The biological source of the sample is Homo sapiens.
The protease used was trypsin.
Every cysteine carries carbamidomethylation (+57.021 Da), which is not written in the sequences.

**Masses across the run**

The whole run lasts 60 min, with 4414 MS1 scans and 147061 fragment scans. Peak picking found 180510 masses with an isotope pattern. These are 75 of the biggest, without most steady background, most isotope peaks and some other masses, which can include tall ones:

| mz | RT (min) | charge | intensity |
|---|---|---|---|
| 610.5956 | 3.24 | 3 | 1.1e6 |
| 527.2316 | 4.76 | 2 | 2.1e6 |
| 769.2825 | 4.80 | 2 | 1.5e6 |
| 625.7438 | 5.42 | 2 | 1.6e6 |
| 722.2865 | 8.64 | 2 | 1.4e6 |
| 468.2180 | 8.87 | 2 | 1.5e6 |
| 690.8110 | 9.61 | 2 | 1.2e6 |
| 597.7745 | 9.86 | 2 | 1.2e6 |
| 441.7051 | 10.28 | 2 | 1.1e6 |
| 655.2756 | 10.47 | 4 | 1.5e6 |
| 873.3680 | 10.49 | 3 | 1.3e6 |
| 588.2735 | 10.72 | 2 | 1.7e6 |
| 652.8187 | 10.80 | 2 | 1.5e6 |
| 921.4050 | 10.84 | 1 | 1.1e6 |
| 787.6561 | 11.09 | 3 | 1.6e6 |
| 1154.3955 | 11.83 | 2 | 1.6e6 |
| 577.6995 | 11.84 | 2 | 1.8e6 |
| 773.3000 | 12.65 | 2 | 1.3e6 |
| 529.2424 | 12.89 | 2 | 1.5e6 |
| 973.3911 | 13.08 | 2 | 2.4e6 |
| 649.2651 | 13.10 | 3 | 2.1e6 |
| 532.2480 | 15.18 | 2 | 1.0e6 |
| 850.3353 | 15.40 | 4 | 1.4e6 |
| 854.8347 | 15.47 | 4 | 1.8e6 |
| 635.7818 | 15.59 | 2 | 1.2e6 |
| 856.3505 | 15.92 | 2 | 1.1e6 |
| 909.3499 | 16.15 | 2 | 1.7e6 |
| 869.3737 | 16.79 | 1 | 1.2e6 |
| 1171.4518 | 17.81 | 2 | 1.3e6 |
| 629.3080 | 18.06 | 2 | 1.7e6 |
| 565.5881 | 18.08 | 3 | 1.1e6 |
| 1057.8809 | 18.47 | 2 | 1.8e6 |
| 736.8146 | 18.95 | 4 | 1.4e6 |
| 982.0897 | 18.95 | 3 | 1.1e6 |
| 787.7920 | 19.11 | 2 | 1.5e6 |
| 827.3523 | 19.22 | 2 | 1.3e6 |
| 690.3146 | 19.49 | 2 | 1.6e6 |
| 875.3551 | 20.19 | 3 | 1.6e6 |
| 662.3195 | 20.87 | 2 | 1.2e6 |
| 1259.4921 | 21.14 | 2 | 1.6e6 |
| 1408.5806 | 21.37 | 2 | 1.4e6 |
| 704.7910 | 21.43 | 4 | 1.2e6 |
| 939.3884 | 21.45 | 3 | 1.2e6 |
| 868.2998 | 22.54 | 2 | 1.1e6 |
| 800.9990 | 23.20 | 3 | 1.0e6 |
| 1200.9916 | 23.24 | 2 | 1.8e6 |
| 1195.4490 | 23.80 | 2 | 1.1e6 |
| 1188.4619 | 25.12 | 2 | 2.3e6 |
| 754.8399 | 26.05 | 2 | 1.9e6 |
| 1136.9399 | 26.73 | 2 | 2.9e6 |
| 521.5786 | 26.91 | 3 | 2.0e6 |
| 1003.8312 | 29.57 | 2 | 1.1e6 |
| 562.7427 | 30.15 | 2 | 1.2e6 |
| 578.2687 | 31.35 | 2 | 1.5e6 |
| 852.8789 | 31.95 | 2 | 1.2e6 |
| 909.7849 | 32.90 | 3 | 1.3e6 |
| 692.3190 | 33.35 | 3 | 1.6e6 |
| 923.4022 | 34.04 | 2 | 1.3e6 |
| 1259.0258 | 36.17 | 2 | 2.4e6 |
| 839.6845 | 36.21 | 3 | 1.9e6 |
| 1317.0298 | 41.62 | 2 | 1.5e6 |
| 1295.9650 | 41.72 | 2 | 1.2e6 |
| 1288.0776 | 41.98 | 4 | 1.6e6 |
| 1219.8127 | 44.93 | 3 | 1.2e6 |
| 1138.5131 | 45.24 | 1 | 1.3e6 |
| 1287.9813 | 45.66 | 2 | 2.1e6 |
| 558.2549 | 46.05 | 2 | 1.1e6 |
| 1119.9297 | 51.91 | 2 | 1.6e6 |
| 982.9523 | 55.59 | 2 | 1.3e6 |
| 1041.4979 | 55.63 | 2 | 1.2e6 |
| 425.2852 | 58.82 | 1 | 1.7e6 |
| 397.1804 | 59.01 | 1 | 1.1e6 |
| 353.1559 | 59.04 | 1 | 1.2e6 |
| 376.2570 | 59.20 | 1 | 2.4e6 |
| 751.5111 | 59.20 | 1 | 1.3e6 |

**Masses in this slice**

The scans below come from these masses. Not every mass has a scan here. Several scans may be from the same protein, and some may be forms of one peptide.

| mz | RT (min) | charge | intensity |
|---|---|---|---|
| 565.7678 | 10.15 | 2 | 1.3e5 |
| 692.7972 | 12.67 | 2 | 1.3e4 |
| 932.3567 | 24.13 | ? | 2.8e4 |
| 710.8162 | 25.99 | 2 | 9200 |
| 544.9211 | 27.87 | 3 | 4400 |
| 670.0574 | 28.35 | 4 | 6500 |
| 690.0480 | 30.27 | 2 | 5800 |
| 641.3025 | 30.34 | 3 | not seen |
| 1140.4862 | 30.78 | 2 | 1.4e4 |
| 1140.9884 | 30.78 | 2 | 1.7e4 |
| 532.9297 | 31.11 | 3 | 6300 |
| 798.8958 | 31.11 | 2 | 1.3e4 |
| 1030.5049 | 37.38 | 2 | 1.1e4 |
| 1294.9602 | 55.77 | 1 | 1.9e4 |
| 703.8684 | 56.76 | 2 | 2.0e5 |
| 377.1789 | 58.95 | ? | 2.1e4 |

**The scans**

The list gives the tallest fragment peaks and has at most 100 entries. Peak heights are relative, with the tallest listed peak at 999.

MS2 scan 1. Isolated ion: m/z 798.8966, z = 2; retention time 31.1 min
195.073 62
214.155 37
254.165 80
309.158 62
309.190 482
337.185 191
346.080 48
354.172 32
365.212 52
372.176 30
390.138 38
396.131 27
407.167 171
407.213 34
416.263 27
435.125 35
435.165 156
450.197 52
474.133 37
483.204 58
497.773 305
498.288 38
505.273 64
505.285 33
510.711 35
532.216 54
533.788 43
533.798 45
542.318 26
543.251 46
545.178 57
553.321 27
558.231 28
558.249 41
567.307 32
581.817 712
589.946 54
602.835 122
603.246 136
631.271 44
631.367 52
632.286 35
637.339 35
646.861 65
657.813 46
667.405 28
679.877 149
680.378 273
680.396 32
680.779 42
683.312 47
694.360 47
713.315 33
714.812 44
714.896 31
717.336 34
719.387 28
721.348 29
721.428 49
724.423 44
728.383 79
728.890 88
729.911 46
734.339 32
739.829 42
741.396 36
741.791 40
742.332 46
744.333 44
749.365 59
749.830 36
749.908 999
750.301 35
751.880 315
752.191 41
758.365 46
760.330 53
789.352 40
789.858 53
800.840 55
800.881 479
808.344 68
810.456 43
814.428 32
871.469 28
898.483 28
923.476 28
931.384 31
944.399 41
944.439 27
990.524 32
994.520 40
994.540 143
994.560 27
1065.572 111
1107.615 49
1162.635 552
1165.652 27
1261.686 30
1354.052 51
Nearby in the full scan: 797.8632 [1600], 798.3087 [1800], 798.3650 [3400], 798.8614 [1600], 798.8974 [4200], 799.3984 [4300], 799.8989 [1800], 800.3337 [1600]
First choice: AS[Phospho]PVPAPSSGLHAAVR - 0.99
Source protein: NHS-like protein 3 (NHSL3, Q9P206)
Fragment assignments: 337.185 [b_4-H3PO4], 407.167 [a_4], 416.263 [y_4], 435.165 [b_4], 497.773 [y_10^2+], 505.273 [b_6-H3PO4], 532.216 [b_5], 553.321 [y_5], 581.817 [y_12^2+], 603.246 [b_6], 631.367 [y_13^2+], 679.877 [y_14^2+], 749.908 [p-H3PO4^2+], 810.456 [y_8], 931.384 [b_10], 994.540 [y_10], 1065.572 [y_11], 1162.635 [y_12], 1261.686 [y_13]

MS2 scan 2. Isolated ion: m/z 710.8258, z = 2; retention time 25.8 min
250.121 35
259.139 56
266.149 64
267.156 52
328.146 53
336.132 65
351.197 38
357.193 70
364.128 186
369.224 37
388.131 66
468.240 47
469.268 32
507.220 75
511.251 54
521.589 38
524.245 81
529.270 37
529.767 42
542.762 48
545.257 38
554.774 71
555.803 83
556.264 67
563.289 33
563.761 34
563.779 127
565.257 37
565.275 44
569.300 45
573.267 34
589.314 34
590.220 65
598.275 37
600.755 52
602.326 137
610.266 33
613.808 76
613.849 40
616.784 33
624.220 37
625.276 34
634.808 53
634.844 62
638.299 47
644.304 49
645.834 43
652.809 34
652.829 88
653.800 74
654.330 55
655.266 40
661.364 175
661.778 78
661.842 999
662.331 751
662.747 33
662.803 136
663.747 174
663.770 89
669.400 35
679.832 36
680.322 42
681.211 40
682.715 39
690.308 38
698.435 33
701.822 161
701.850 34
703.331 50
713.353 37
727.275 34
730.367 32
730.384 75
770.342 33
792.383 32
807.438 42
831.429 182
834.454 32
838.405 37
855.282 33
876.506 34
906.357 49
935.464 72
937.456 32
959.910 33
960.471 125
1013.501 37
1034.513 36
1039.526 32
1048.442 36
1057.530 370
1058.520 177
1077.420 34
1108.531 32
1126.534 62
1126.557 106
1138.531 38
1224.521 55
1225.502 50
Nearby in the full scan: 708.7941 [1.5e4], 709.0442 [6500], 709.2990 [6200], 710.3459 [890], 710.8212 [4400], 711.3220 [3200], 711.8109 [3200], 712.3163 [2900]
First choice: PVS[Phospho]PETQADLQR - 0.99
Source protein: NHS-like protein 3 (NHSL3, Q9P206)
Fragment assignments: 266.149 [b_3-H3PO4], 336.132 [a_3], 364.128 [b_3], 529.270 [y_9^2+], 529.767 [y_9^2+ isotope], 563.779 [y_10-H3PO4^2+], 590.220 [b_5], 602.326 [y_5], 661.842 [p-H3PO4^2+], 701.822 [p-H2O^2+], 713.353 [y_6-NH3], 730.384 [y_6], 792.383 [b_8-H3PO4], 831.429 [y_7], 960.471 [y_8], 1039.526 [y_9-H2O], 1057.530 [y_9], 1126.557 [y_10-H3PO4], 1224.521 [y_10]

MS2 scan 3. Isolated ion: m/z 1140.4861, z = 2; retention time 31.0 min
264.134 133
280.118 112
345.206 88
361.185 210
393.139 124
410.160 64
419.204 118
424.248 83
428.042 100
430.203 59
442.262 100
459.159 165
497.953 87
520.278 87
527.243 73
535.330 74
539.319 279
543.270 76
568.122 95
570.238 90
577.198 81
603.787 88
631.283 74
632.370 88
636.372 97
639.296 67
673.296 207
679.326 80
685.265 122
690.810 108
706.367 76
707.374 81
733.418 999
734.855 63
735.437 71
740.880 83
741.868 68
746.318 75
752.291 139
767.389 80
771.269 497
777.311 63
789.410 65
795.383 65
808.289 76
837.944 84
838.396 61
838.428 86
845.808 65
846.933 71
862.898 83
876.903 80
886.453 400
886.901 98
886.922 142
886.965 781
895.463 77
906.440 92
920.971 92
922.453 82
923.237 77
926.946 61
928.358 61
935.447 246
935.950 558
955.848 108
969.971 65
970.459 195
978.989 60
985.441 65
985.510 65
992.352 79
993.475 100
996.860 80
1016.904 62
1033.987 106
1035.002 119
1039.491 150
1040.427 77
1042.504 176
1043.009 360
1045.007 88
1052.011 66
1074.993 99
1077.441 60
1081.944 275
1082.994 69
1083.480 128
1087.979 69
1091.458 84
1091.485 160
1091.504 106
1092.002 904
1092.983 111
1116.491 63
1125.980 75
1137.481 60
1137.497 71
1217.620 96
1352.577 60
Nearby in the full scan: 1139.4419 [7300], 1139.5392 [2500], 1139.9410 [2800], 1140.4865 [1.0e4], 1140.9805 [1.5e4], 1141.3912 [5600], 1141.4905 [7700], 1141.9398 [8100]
First choice: DQS[Phospho]PPPS[Phospho]PPPSYHPPPPPTK - 0.98
Source protein: NHS-like protein 3 (NHSL3, Q9P206)
Fragment assignments: 410.160 [b_4-H3PO4], 424.248 [y_4-H2O], 442.262 [y_4], 459.159 [int S[Phospho]PPP], 539.319 [y_5], 636.372 [y_6], 706.367 [y_13^2+], 733.418 [y_7], 740.880 [y_14-H3PO4^2+], 771.269 [b_7-H3PO4], 789.410 [y_15-H3PO4^2+], 837.944 [y_16-H3PO4^2+], 838.396 [y_15^2+], 886.453 [y_17-H3PO4^2+], 886.922 [y_16^2+], 926.946 [y_17-NH3^2+], 935.447 [y_17^2+], 969.971 [y_18-H3PO4^2+], 1016.904 [b_18^2+], 1033.987 [y_19-H3PO4^2+], 1082.994 [y_19^2+], 1091.504 [p-H3PO4^2+], 1217.620 [y_11]

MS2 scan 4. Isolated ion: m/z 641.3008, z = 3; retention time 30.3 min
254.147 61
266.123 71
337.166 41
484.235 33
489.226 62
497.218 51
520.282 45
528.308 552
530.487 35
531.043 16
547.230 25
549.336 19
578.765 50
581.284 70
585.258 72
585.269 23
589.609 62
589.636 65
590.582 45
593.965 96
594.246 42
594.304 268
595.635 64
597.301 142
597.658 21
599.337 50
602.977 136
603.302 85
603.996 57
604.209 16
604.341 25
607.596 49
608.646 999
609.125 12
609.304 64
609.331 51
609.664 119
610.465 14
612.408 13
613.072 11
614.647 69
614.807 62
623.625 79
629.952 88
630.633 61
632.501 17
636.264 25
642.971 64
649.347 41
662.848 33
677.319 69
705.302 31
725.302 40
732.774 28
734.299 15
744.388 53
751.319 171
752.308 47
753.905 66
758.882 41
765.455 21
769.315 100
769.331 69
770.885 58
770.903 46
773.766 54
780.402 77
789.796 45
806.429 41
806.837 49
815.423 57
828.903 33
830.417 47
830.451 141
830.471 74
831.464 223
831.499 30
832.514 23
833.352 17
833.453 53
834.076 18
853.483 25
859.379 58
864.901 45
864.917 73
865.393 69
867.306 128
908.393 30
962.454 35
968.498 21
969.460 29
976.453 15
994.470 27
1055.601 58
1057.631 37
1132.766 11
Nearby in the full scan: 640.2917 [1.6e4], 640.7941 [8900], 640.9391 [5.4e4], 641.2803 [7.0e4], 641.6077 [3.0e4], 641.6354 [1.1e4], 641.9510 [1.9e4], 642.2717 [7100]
First choice: GHAAFTS[Phospho]DPKPTIEVSGK - 0.65 or GHAAFT[Phospho]SDPKPTIEVSGK - 0.25
Too few site-determining ions to place the modification firmly.
Source protein: Glutathione reductase, mitochondrial (GSR, P00390)
Fragment assignments (top candidate): 266.123 [b_3], 337.166 [b_4], 484.235 [b_5], 528.308 [y_10^2+], 585.269 [b_6], 608.646 [p-H3PO4^3+], 744.388 [y_14-H3PO4^2+], 769.331 [b_8-H3PO4], 815.423 [y_16-H3PO4^2+], 828.903 [y_15^2+], 830.471 [y_8], 867.306 [b_8], 994.470 [b_10-H3PO4], 1055.601 [y_10]

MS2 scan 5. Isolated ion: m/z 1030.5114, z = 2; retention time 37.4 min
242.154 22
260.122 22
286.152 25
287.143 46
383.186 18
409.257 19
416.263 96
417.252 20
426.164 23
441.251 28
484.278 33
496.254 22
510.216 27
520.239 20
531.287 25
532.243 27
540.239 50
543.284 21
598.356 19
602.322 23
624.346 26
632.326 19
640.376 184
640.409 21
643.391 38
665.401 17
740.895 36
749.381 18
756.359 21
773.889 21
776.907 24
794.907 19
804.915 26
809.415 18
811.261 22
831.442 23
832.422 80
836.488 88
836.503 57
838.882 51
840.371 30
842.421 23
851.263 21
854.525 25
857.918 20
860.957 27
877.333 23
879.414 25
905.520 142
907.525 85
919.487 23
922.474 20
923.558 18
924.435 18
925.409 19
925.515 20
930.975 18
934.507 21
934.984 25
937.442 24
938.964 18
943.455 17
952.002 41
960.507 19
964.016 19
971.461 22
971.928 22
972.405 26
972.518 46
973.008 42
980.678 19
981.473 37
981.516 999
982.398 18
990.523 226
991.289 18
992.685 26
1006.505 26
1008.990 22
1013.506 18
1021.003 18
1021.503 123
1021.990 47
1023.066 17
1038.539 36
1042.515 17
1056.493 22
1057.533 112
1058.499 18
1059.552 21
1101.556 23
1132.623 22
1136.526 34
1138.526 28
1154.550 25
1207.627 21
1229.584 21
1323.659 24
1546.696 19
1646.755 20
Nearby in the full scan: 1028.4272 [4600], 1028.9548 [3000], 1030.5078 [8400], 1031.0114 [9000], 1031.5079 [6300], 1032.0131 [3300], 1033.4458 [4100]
Relative to scan 2, this peptide measures about 639.37 Da heavier. Shared peaks include that scan's y_5, y_7 and y_9. Shifted by that mass: scan 2's b_5 to 1229.584 (b_10 here).
First choice: LQLERPVS[Phospho]PETQADLQR - 0.99
Source protein: NHS-like protein 3 (NHSL3, Q9P206)
Fragment assignments: 242.154 [b_2], 286.152 [y_2-NH3], 416.263 [y_3], 484.278 [b_4], 531.287 [y_4], 602.322 [y_5], 640.376 [b_5], 756.359 [b_13-H2O^2+], 773.889 [b_14-H3PO4^2+], 831.442 [y_7], 836.503 [b_7], 860.957 [y_15-H3PO4^2+], 879.414 [b_15^2+], 905.520 [b_8-H3PO4], 943.455 [b_16^2+], 981.516 [p-H3PO4^2+], 1021.503 [p-H2O^2+], 1021.990 [p-NH3^2+], 1057.533 [y_9], 1229.584 [b_10]

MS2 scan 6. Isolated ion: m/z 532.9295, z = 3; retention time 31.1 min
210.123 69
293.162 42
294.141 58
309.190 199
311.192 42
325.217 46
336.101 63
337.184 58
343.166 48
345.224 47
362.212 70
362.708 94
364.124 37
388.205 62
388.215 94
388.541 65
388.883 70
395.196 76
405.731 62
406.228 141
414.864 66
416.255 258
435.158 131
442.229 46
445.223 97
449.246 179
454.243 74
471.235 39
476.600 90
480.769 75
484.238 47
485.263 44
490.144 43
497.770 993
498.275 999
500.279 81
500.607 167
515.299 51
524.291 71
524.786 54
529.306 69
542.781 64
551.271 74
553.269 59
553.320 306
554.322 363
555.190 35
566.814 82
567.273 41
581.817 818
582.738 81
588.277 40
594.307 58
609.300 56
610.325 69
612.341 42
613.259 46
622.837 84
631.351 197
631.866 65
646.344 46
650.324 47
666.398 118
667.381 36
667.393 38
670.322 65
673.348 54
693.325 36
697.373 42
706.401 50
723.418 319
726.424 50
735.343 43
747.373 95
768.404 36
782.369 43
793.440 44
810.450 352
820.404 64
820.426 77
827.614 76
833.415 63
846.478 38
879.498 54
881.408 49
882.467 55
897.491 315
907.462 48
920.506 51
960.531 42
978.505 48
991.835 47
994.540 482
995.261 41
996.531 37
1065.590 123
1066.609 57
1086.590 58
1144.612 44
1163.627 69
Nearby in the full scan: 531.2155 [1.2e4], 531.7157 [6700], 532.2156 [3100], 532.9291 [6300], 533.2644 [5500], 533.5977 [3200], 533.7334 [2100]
The same neutral mass as scan 1, at another charge and at about the same time. The peaks in common include that scan's b_4, y_4, y_5, y_8, y_10, y_10^2+, y_11 and y_12^2+.
First choice: AS[Phospho]PVPAPSSGLHAAVR - 0.99
Source protein: NHS-like protein 3 (NHSL3, Q9P206)
Fragment assignments: 336.101 [b_3], 337.184 [b_4-H3PO4], 345.224 [y_3], 362.212 [y_7^2+], 364.124 [int S[Phospho]PV], 405.731 [y_8^2+], 416.255 [y_4], 435.158 [b_4], 442.229 [int PSSGL], 449.246 [y_9^2+], 497.770 [y_10^2+], 498.275 [y_10^2+ isotope], 500.279 [p-H3PO4^3+], 524.291 [y_11-H2O^2+], 524.786 [y_11-NH3^2+], 553.320 [y_5], 581.817 [y_12^2+], 622.837 [y_13-NH3^2+], 631.351 [y_13^2+], 666.398 [y_6], 706.401 [y_7-NH3], 723.418 [y_7], 793.440 [y_8-NH3], 810.450 [y_8], 833.415 [b_10-H3PO4], 897.491 [y_9], 994.540 [y_10], 1065.590 [y_11], 1144.612 [y_12-H2O]

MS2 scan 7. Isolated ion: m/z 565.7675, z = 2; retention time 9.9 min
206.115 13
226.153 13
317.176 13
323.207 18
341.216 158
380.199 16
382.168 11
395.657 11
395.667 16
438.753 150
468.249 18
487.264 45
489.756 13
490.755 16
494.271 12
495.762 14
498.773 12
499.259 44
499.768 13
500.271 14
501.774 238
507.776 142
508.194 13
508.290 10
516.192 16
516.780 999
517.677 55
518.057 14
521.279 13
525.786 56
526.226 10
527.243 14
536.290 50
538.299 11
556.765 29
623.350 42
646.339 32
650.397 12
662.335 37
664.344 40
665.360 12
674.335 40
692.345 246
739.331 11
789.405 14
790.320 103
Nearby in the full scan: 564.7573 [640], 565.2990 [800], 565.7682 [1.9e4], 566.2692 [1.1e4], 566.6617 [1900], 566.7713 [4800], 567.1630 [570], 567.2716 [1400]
First choice: SS[Phospho]PRPGQPPK - 0.75 or S[Phospho]SPRPGQPPK - 0.15
Too few site-determining ions to place the modification firmly.
Source protein: Claudin-2 (CLDN2, P57739)
Fragment assignments (top candidate): 226.153 [y_2-H2O], 323.207 [y_3-H2O], 341.216 [y_3], 395.667 [b_7^2+], 438.753 [y_8^2+], 508.194 [b_4], 516.780 [p-H3PO4^2+], 536.290 [int PRPGQ], 556.765 [p-H2O^2+], 623.350 [y_6], 692.345 [b_7-H3PO4], 789.405 [b_8-H3PO4], 790.320 [b_7]

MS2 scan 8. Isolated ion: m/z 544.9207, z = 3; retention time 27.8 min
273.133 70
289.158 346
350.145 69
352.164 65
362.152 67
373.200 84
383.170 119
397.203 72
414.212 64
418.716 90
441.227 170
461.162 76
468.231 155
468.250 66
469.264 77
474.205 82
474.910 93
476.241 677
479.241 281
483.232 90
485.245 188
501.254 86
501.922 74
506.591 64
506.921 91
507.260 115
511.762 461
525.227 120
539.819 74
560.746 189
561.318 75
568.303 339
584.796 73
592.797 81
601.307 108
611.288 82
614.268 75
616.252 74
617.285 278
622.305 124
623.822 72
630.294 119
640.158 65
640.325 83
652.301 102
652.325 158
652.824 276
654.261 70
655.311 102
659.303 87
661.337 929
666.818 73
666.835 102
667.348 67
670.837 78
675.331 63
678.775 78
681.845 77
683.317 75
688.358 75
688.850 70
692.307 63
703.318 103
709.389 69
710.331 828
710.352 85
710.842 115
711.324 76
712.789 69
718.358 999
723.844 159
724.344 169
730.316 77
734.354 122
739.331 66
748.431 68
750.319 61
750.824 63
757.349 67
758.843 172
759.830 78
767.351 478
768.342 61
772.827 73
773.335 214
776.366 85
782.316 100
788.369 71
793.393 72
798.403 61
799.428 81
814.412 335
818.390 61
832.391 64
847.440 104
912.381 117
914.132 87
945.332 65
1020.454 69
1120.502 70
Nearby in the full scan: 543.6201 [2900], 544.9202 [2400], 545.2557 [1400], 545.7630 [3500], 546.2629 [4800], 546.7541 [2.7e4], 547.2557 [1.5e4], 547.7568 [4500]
First choice: VNWLAHNVS[Phospho]KDNR - 0.99
Source protein: Phosphatidylinositol 4,5-bisphosphate 3-kinase catalytic subunit delta isoform (PIK3CD, O00329)
Fragment assignments: 289.158 [y_2], 350.145 [y_5^2+], 383.170 [b_3-NH3], 414.212 [int NWL], 476.241 [y_8-H3PO4^2+], 485.245 [int NWLA], 511.762 [y_9-H3PO4^2+], 525.227 [y_8^2+], 560.746 [y_9^2+], 568.303 [y_10-H3PO4^2+], 601.307 [y_5-H3PO4], 617.285 [y_10^2+], 623.822 [b_11-H3PO4^2+], 661.337 [y_11-H3PO4^2+], 710.331 [y_11^2+], 718.358 [y_12-H3PO4^2+], 758.843 [y_12-NH3^2+], 767.351 [y_12^2+], 814.412 [y_7-H3PO4], 818.390 [b_7-NH3], 912.381 [y_7], 1120.502 [y_9]

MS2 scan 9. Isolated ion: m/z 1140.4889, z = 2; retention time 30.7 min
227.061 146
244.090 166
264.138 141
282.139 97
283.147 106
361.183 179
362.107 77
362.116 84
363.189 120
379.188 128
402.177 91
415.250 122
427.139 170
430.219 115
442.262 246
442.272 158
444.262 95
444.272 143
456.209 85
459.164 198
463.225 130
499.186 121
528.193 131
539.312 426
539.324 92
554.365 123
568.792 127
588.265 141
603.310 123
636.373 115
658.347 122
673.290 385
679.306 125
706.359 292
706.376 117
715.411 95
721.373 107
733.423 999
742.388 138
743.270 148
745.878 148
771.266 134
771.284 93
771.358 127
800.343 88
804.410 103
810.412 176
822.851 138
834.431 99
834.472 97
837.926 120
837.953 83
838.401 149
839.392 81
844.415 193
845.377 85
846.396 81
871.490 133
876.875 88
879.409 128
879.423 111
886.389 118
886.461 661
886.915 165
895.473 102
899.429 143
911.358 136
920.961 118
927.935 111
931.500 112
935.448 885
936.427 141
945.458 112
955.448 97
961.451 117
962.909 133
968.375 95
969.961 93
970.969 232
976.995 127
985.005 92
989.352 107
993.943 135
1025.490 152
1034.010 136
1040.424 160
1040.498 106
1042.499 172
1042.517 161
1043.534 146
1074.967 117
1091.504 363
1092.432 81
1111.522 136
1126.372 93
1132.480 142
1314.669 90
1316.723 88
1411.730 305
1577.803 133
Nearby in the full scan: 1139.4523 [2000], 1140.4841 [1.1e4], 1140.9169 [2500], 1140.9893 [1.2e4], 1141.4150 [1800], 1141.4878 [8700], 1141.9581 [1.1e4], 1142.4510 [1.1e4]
Same precursor as scan 3 and at about the same time. Recurring here: scan 3's y_4, y_5, y_6, y_7, y_13^2+, y_15^2+, y_16^2+ and y_17^2+.
First choice: DQS[Phospho]PPPS[Phospho]PPPSYHPPPPPTK - 0.99
Source protein: NHS-like protein 3 (NHSL3, Q9P206)
Fragment assignments: 244.090 [b_2], 362.107 [int S[Phospho]PP], 442.262 [y_4], 459.164 [int S[Phospho]PPP], 539.324 [y_5], 636.373 [y_6], 706.376 [y_13^2+], 715.411 [y_7-H2O], 733.423 [y_7], 771.266 [b_7-H3PO4], 837.926 [y_16-H3PO4^2+], 838.401 [y_15^2+], 886.461 [y_17-H3PO4^2+], 886.915 [y_16^2+], 911.358 [b_16-NH3^2+], 935.448 [y_17^2+], 968.375 [b_17^2+], 969.961 [y_18-H3PO4^2+], 1034.010 [y_19-H3PO4^2+], 1091.504 [p-H3PO4^2+], 1314.669 [y_12], 1411.730 [y_13], 1577.803 [y_15-H3PO4]

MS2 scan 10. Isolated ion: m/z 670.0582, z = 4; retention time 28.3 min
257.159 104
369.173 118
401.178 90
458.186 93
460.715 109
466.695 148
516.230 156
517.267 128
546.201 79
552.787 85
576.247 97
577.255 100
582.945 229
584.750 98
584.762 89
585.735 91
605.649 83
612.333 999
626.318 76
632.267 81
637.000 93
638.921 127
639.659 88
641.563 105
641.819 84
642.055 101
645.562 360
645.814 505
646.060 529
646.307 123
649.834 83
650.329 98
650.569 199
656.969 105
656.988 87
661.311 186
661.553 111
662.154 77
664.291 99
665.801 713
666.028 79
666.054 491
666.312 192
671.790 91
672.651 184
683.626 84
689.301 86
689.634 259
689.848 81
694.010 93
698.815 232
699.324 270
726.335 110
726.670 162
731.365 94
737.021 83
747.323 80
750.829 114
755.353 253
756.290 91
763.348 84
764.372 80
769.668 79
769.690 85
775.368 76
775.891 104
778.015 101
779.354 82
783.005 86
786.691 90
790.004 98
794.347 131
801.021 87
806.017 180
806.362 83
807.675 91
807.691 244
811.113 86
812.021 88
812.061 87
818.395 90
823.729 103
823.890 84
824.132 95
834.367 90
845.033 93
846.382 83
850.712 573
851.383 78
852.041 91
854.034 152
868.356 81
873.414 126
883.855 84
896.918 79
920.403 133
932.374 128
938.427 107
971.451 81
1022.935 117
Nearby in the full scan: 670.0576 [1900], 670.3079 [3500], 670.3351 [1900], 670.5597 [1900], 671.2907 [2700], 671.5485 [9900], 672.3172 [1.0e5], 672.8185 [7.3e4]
First choice: KQDEYHMVHLVCTSRT[Phospho]PPSSPK - 0.45 or KQDEYHMVHLVCTS[Phospho]RTPPSSPK - 0.35 or KQDEYHMVHLVCT[Phospho]SRTPPSSPK - 0.15
Too few site-determining ions to place the modification firmly.
Source protein: Homocysteine-responsive endoplasmic reticulum-resident ubiquitin-like domain member 2 protein (HERPUD2, Q9BSE4)
Fragment assignments (top candidate): 257.159 [b_2], 369.173 [int PPSS], 401.178 [b_6^2+], 458.186 [b_7-NH3^2+], 466.695 [b_7^2+], 516.230 [b_8^2+], 576.247 [b_9-NH3^2+], 584.762 [b_9^2+], 612.333 [y_6], 645.562 [p-H3PO4^4+], 645.814 [p-H3PO4^4+ isotope], 646.060 [p-H3PO4^4+ 2nd isotope], 646.307 [p-H3PO4^4+ 3rd isotope], 649.834 [y_12-H3PO4^2+], 650.329 [y_12-H3PO4^2+ isotope], 664.291 [b_5], 665.801 [p-NH3^4+], 666.054 [p-NH3^4+ isotope], 689.301 [b_16^3+], 698.815 [y_12^2+], 726.335 [y_18^3+], 726.670 [y_18^3+ isotope], 755.353 [y_13^2+], 783.005 [b_19^3+], 807.691 [y_20^3+], 812.021 [b_20^3+], 823.890 [y_14^2+], 873.414 [y_15^2+], 932.374 [b_7]

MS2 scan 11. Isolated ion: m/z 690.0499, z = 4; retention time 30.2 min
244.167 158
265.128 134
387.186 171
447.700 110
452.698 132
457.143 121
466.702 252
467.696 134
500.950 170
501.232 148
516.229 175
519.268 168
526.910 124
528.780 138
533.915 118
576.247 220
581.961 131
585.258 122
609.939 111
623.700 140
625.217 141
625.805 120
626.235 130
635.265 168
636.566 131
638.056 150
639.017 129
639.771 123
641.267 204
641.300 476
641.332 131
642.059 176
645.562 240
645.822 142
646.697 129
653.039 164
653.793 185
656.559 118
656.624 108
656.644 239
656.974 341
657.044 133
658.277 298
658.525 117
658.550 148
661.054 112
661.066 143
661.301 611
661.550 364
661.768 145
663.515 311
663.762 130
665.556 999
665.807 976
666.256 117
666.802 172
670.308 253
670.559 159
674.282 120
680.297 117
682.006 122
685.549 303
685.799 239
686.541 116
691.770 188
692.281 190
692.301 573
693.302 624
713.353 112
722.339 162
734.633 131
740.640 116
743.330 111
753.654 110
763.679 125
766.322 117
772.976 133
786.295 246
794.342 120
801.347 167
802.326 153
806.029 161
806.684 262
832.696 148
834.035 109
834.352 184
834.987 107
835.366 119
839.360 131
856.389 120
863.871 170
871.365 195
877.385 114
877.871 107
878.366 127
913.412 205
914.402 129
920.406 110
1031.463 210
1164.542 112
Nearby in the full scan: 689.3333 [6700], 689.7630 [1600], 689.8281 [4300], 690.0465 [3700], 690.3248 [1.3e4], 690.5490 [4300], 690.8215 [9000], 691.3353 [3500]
First choice: KQDEYHMVHLVCTSRT[Phospho]PPSS[Phospho]PK - 0.40 or KQDEYHMVHLVCTS[Phospho]RTPPSS[Phospho]PK - 0.20 or KQDEYHMVHLVCT[Phospho]SRTPPSS[Phospho]PK - 0.10 or KQDEYHMVHLVCTSRT[Phospho]PPS[Phospho]SPK - 0.10
Too few site-determining ions to place the modification firmly.
Source protein: Homocysteine-responsive endoplasmic reticulum-resident ubiquitin-like domain member 2 protein (HERPUD2, Q9BSE4), if the peptide is right
Fragment assignments (top candidate): 244.167 [y_2], 466.702 [b_7^2+], 501.232 [b_4], 516.229 [b_8^2+], 576.247 [y_14^3+], 641.300 [b_10^2+], 665.556 [p-H3PO4^4+], 665.807 [p-H3PO4^4+ isotope], 674.282 [y_6-H2O], 685.549 [p-H2O^4+], 685.799 [p-NH3^4+], 692.301 [y_6], 801.347 [b_6], 834.352 [y_20^3+], 856.389 [b_14-NH3^2+], 863.871 [y_14^2+], 913.412 [y_15^2+], 1031.463 [b_8]

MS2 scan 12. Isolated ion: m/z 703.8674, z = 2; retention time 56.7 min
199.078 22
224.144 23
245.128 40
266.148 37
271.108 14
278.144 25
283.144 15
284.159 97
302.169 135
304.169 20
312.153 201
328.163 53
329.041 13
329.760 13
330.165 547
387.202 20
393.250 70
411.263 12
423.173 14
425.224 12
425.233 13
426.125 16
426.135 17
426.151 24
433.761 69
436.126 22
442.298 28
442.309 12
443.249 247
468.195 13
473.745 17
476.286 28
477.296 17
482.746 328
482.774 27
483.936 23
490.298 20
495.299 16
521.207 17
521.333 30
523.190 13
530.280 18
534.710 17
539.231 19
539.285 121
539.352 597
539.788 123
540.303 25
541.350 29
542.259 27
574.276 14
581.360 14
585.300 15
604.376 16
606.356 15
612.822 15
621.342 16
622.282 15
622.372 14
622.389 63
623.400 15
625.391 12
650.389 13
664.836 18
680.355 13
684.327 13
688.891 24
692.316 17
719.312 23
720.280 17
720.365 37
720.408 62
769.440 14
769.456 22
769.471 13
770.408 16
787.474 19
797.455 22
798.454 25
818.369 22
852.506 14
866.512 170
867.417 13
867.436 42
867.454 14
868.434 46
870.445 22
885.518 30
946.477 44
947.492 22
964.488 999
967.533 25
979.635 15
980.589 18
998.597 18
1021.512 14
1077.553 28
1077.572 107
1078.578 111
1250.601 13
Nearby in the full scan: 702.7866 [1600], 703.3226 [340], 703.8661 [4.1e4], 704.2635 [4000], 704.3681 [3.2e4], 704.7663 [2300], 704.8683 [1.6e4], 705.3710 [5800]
First choice: [Acetyl]-SSILPFT[Phospho]PPVVK - 0.99
Source protein: Mothers against decapentaplegic homolog 2 (SMAD2, Q15796)
Fragment assignments: 245.128 [int PF], 302.169 [a_3], 312.153 [b_3-H2O], 330.165 [b_3], 393.250 [int PPVV], 425.233 [b_4-H2O], 433.761 [y_8-H3PO4^2+], 442.298 [y_4], 443.249 [b_4], 473.745 [y_8-H2O^2+], 482.746 [y_8^2+], 490.298 [y_9-H3PO4^2+], 523.190 [int PFT[Phospho]P], 530.280 [y_9-H2O^2+], 539.285 [y_9^2+], 539.352 [y_5], 539.788 [y_9^2+ isotope], 540.303 [b_5], 622.389 [y_6-H3PO4], 719.312 [int PFT[Phospho]PPV], 720.365 [y_6], 769.456 [y_7-H3PO4], 770.408 [b_7-H3PO4], 866.512 [y_8-H3PO4], 867.436 [y_7], 867.454 [b_8-H3PO4], 868.434 [y_7 isotope], 946.477 [y_8-H2O], 964.488 [y_8], 1077.572 [y_9], 1078.578 [y_9 isotope]

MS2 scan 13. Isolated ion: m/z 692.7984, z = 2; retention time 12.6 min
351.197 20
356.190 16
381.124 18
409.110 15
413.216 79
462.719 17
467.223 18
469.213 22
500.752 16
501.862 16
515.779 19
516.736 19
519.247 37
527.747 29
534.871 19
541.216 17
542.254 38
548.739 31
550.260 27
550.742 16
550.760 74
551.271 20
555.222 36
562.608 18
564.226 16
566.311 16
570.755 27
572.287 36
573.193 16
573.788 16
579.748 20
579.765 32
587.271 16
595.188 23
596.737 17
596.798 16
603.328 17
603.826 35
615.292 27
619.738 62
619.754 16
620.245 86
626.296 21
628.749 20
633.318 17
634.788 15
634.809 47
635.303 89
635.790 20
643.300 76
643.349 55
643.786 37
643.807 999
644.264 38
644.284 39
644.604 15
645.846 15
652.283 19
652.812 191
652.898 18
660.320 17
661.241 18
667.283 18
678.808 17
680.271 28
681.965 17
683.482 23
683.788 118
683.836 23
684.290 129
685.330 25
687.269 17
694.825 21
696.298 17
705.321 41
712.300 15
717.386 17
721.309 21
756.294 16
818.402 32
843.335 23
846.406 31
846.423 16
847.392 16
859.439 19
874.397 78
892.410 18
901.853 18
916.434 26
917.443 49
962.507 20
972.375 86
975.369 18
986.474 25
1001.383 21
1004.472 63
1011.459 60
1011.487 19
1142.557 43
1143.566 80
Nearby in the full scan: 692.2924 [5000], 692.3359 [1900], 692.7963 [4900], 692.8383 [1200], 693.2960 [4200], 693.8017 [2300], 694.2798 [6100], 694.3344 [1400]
First choice: RGS[Phospho]GELYEHEK - 0.99
Source protein: Phosphatidylinositol 4,5-bisphosphate 3-kinase catalytic subunit delta isoform (PIK3CD, O00329)
Fragment assignments: 381.124 [b_3], 413.216 [y_3], 469.213 [b_5-H3PO4], 542.254 [y_4], 555.222 [b_9^2+], 570.755 [b_10-H3PO4^2+], 619.738 [b_10^2+], 620.245 [b_10^2+ isotope], 643.807 [p-H3PO4^2+], 680.271 [b_6], 683.788 [p-H2O^2+], 684.290 [p-NH3^2+], 705.321 [y_5], 818.402 [y_6], 843.335 [b_7], 874.397 [b_8-H3PO4], 972.375 [b_8], 1004.472 [y_8], 1011.459 [b_9-H3PO4]

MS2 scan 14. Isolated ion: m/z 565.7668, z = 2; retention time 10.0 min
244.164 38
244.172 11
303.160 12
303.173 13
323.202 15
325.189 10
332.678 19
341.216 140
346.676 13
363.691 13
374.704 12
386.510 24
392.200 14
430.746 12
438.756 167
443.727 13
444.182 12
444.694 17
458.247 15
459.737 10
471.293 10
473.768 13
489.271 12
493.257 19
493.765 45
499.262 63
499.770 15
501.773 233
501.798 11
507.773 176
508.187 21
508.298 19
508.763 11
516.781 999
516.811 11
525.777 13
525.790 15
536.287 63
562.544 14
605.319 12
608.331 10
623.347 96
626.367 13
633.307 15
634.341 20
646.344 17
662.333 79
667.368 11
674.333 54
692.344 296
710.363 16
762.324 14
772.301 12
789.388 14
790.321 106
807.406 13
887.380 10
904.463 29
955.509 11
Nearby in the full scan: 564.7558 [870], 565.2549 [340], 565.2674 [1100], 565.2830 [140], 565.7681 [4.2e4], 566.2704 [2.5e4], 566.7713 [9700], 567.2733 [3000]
First choice: SS[Phospho]PRPGQPPK - 0.80 or S[Phospho]SPRPGQPPK - 0.15
Too few site-determining ions to place the modification firmly.
Source protein: Claudin-2 (CLDN2, P57739)
Fragment assignments (top candidate): 244.164 [y_2], 341.216 [y_3], 346.676 [b_7-H3PO4^2+], 438.756 [y_8^2+], 443.727 [b_9-H3PO4^2+], 508.187 [b_4], 516.781 [p-H3PO4^2+], 536.287 [int PRPGQ], 623.347 [y_6], 692.344 [b_7-H3PO4], 762.324 [a_7], 772.301 [b_7-H2O], 789.388 [b_8-H3PO4], 790.321 [b_7], 887.380 [b_8]

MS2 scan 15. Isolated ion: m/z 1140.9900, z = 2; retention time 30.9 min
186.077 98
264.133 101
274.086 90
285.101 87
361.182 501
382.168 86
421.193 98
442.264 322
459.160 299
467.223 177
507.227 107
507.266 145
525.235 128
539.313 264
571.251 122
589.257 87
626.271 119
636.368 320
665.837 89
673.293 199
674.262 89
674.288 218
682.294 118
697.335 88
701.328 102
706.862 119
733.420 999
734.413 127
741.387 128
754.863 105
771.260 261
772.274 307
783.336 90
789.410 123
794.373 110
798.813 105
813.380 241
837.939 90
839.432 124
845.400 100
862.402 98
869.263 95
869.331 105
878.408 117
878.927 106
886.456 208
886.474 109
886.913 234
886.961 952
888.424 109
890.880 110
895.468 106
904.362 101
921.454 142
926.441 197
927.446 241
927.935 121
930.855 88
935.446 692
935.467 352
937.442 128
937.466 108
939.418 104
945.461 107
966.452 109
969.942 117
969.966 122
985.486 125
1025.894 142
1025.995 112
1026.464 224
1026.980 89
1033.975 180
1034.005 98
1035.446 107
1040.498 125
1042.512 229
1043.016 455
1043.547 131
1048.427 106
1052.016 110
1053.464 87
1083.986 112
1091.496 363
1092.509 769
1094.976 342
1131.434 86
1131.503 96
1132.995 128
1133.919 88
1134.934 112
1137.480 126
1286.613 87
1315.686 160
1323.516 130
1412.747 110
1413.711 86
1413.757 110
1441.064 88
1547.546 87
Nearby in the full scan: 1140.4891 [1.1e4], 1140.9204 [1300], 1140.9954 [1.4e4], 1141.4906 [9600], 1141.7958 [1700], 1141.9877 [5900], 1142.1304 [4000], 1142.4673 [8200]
First choice: DQS[Phospho]PPPS[Phospho]PPPSYHPPPPPTK via the M+1 peak - 0.50 or DQS[Phospho]PPPSPPPS[Phospho]YHPPPPPTK via the M+1 peak - 0.30
Too few site-determining ions to place the modification firmly.
Source protein: NHS-like protein 3 (NHSL3, Q9P206), if the peptide is right
Fragment assignments (top candidate): 442.264 [y_4], 459.160 [int S[Phospho]PPP], 539.313 [y_5], 636.368 [y_6], 733.420 [y_7], 771.260 [b_7-H3PO4], 789.410 [y_15-H3PO4^2+], 837.939 [y_16-H3PO4^2+], 878.408 [y_16-NH3^2+], 886.456 [y_17-H3PO4^2+], 886.913 [y_16^2+], 886.961 [y_17-H3PO4^2+ isotope], 926.441 [y_17-H2O^2+], 935.446 [y_17^2+], 969.966 [y_18-H3PO4^2+], 1033.975 [y_19-H3PO4^2+], 1091.496 [p-H3PO4^2+], 1547.546 [b_13]

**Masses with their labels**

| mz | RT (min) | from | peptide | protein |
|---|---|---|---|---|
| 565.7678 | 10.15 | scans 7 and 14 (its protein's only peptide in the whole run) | SS[Phospho]PRPGQPPK (site uncertain) | CLDN2 (rests on one peptide) |
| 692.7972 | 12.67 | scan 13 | RGS[Phospho]GELYEHEK | PIK3CD |
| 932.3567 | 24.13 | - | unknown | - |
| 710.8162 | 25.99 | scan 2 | PVS[Phospho]PETQADLQR | NHSL3 |
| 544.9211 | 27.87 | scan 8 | VNWLAHNVS[Phospho]KDNR | PIK3CD |
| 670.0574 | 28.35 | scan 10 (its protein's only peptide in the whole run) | KQDEYHMVHLVCTSRT[Phospho]PPSSPK (site uncertain) | HERPUD2 (rests on one peptide) |
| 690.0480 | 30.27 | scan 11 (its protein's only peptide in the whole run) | KQDEYHMVHLVCTSRT[Phospho]PPSS[Phospho]PK (only a guess) | HERPUD2, if the peptide is right (rests on one peptide) |
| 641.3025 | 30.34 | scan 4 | GHAAFTS[Phospho]DPKPTIEVSGK (site uncertain) | GSR |
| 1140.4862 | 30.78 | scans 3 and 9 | DQS[Phospho]PPPS[Phospho]PPPSYHPPPPPTK | NHSL3 |
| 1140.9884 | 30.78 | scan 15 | DQS[Phospho]PPPS[Phospho]PPPSYHPPPPPTK via the M+1 peak (uncertain) | NHSL3, if the peptide is right |
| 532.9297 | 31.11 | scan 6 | AS[Phospho]PVPAPSSGLHAAVR | NHSL3 |
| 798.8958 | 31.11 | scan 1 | AS[Phospho]PVPAPSSGLHAAVR | NHSL3 |
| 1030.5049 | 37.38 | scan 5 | LQLERPVS[Phospho]PETQADLQR | NHSL3 |
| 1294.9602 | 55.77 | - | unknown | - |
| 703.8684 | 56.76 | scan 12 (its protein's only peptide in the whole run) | [Acetyl]-SSILPFT[Phospho]PPVVK | SMAD2 (rests on one peptide) |
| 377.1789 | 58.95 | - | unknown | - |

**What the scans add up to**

- Scans 1, 2, 3, 5, 6 and 9: 4 peptides of NHS-like protein 3 (NHSL3, Q9P206). These scans cover residues 667-686, 861-876 and 922-938 of its 1035 residues. Scan 15 may belong here too.
- Scans 8 and 13: 2 peptides of Phosphatidylinositol 4,5-bisphosphate 3-kinase catalytic subunit delta isoform (PIK3CD, O00329). These scans cover residues 518-528 and 1031-1043 of its 1044 residues.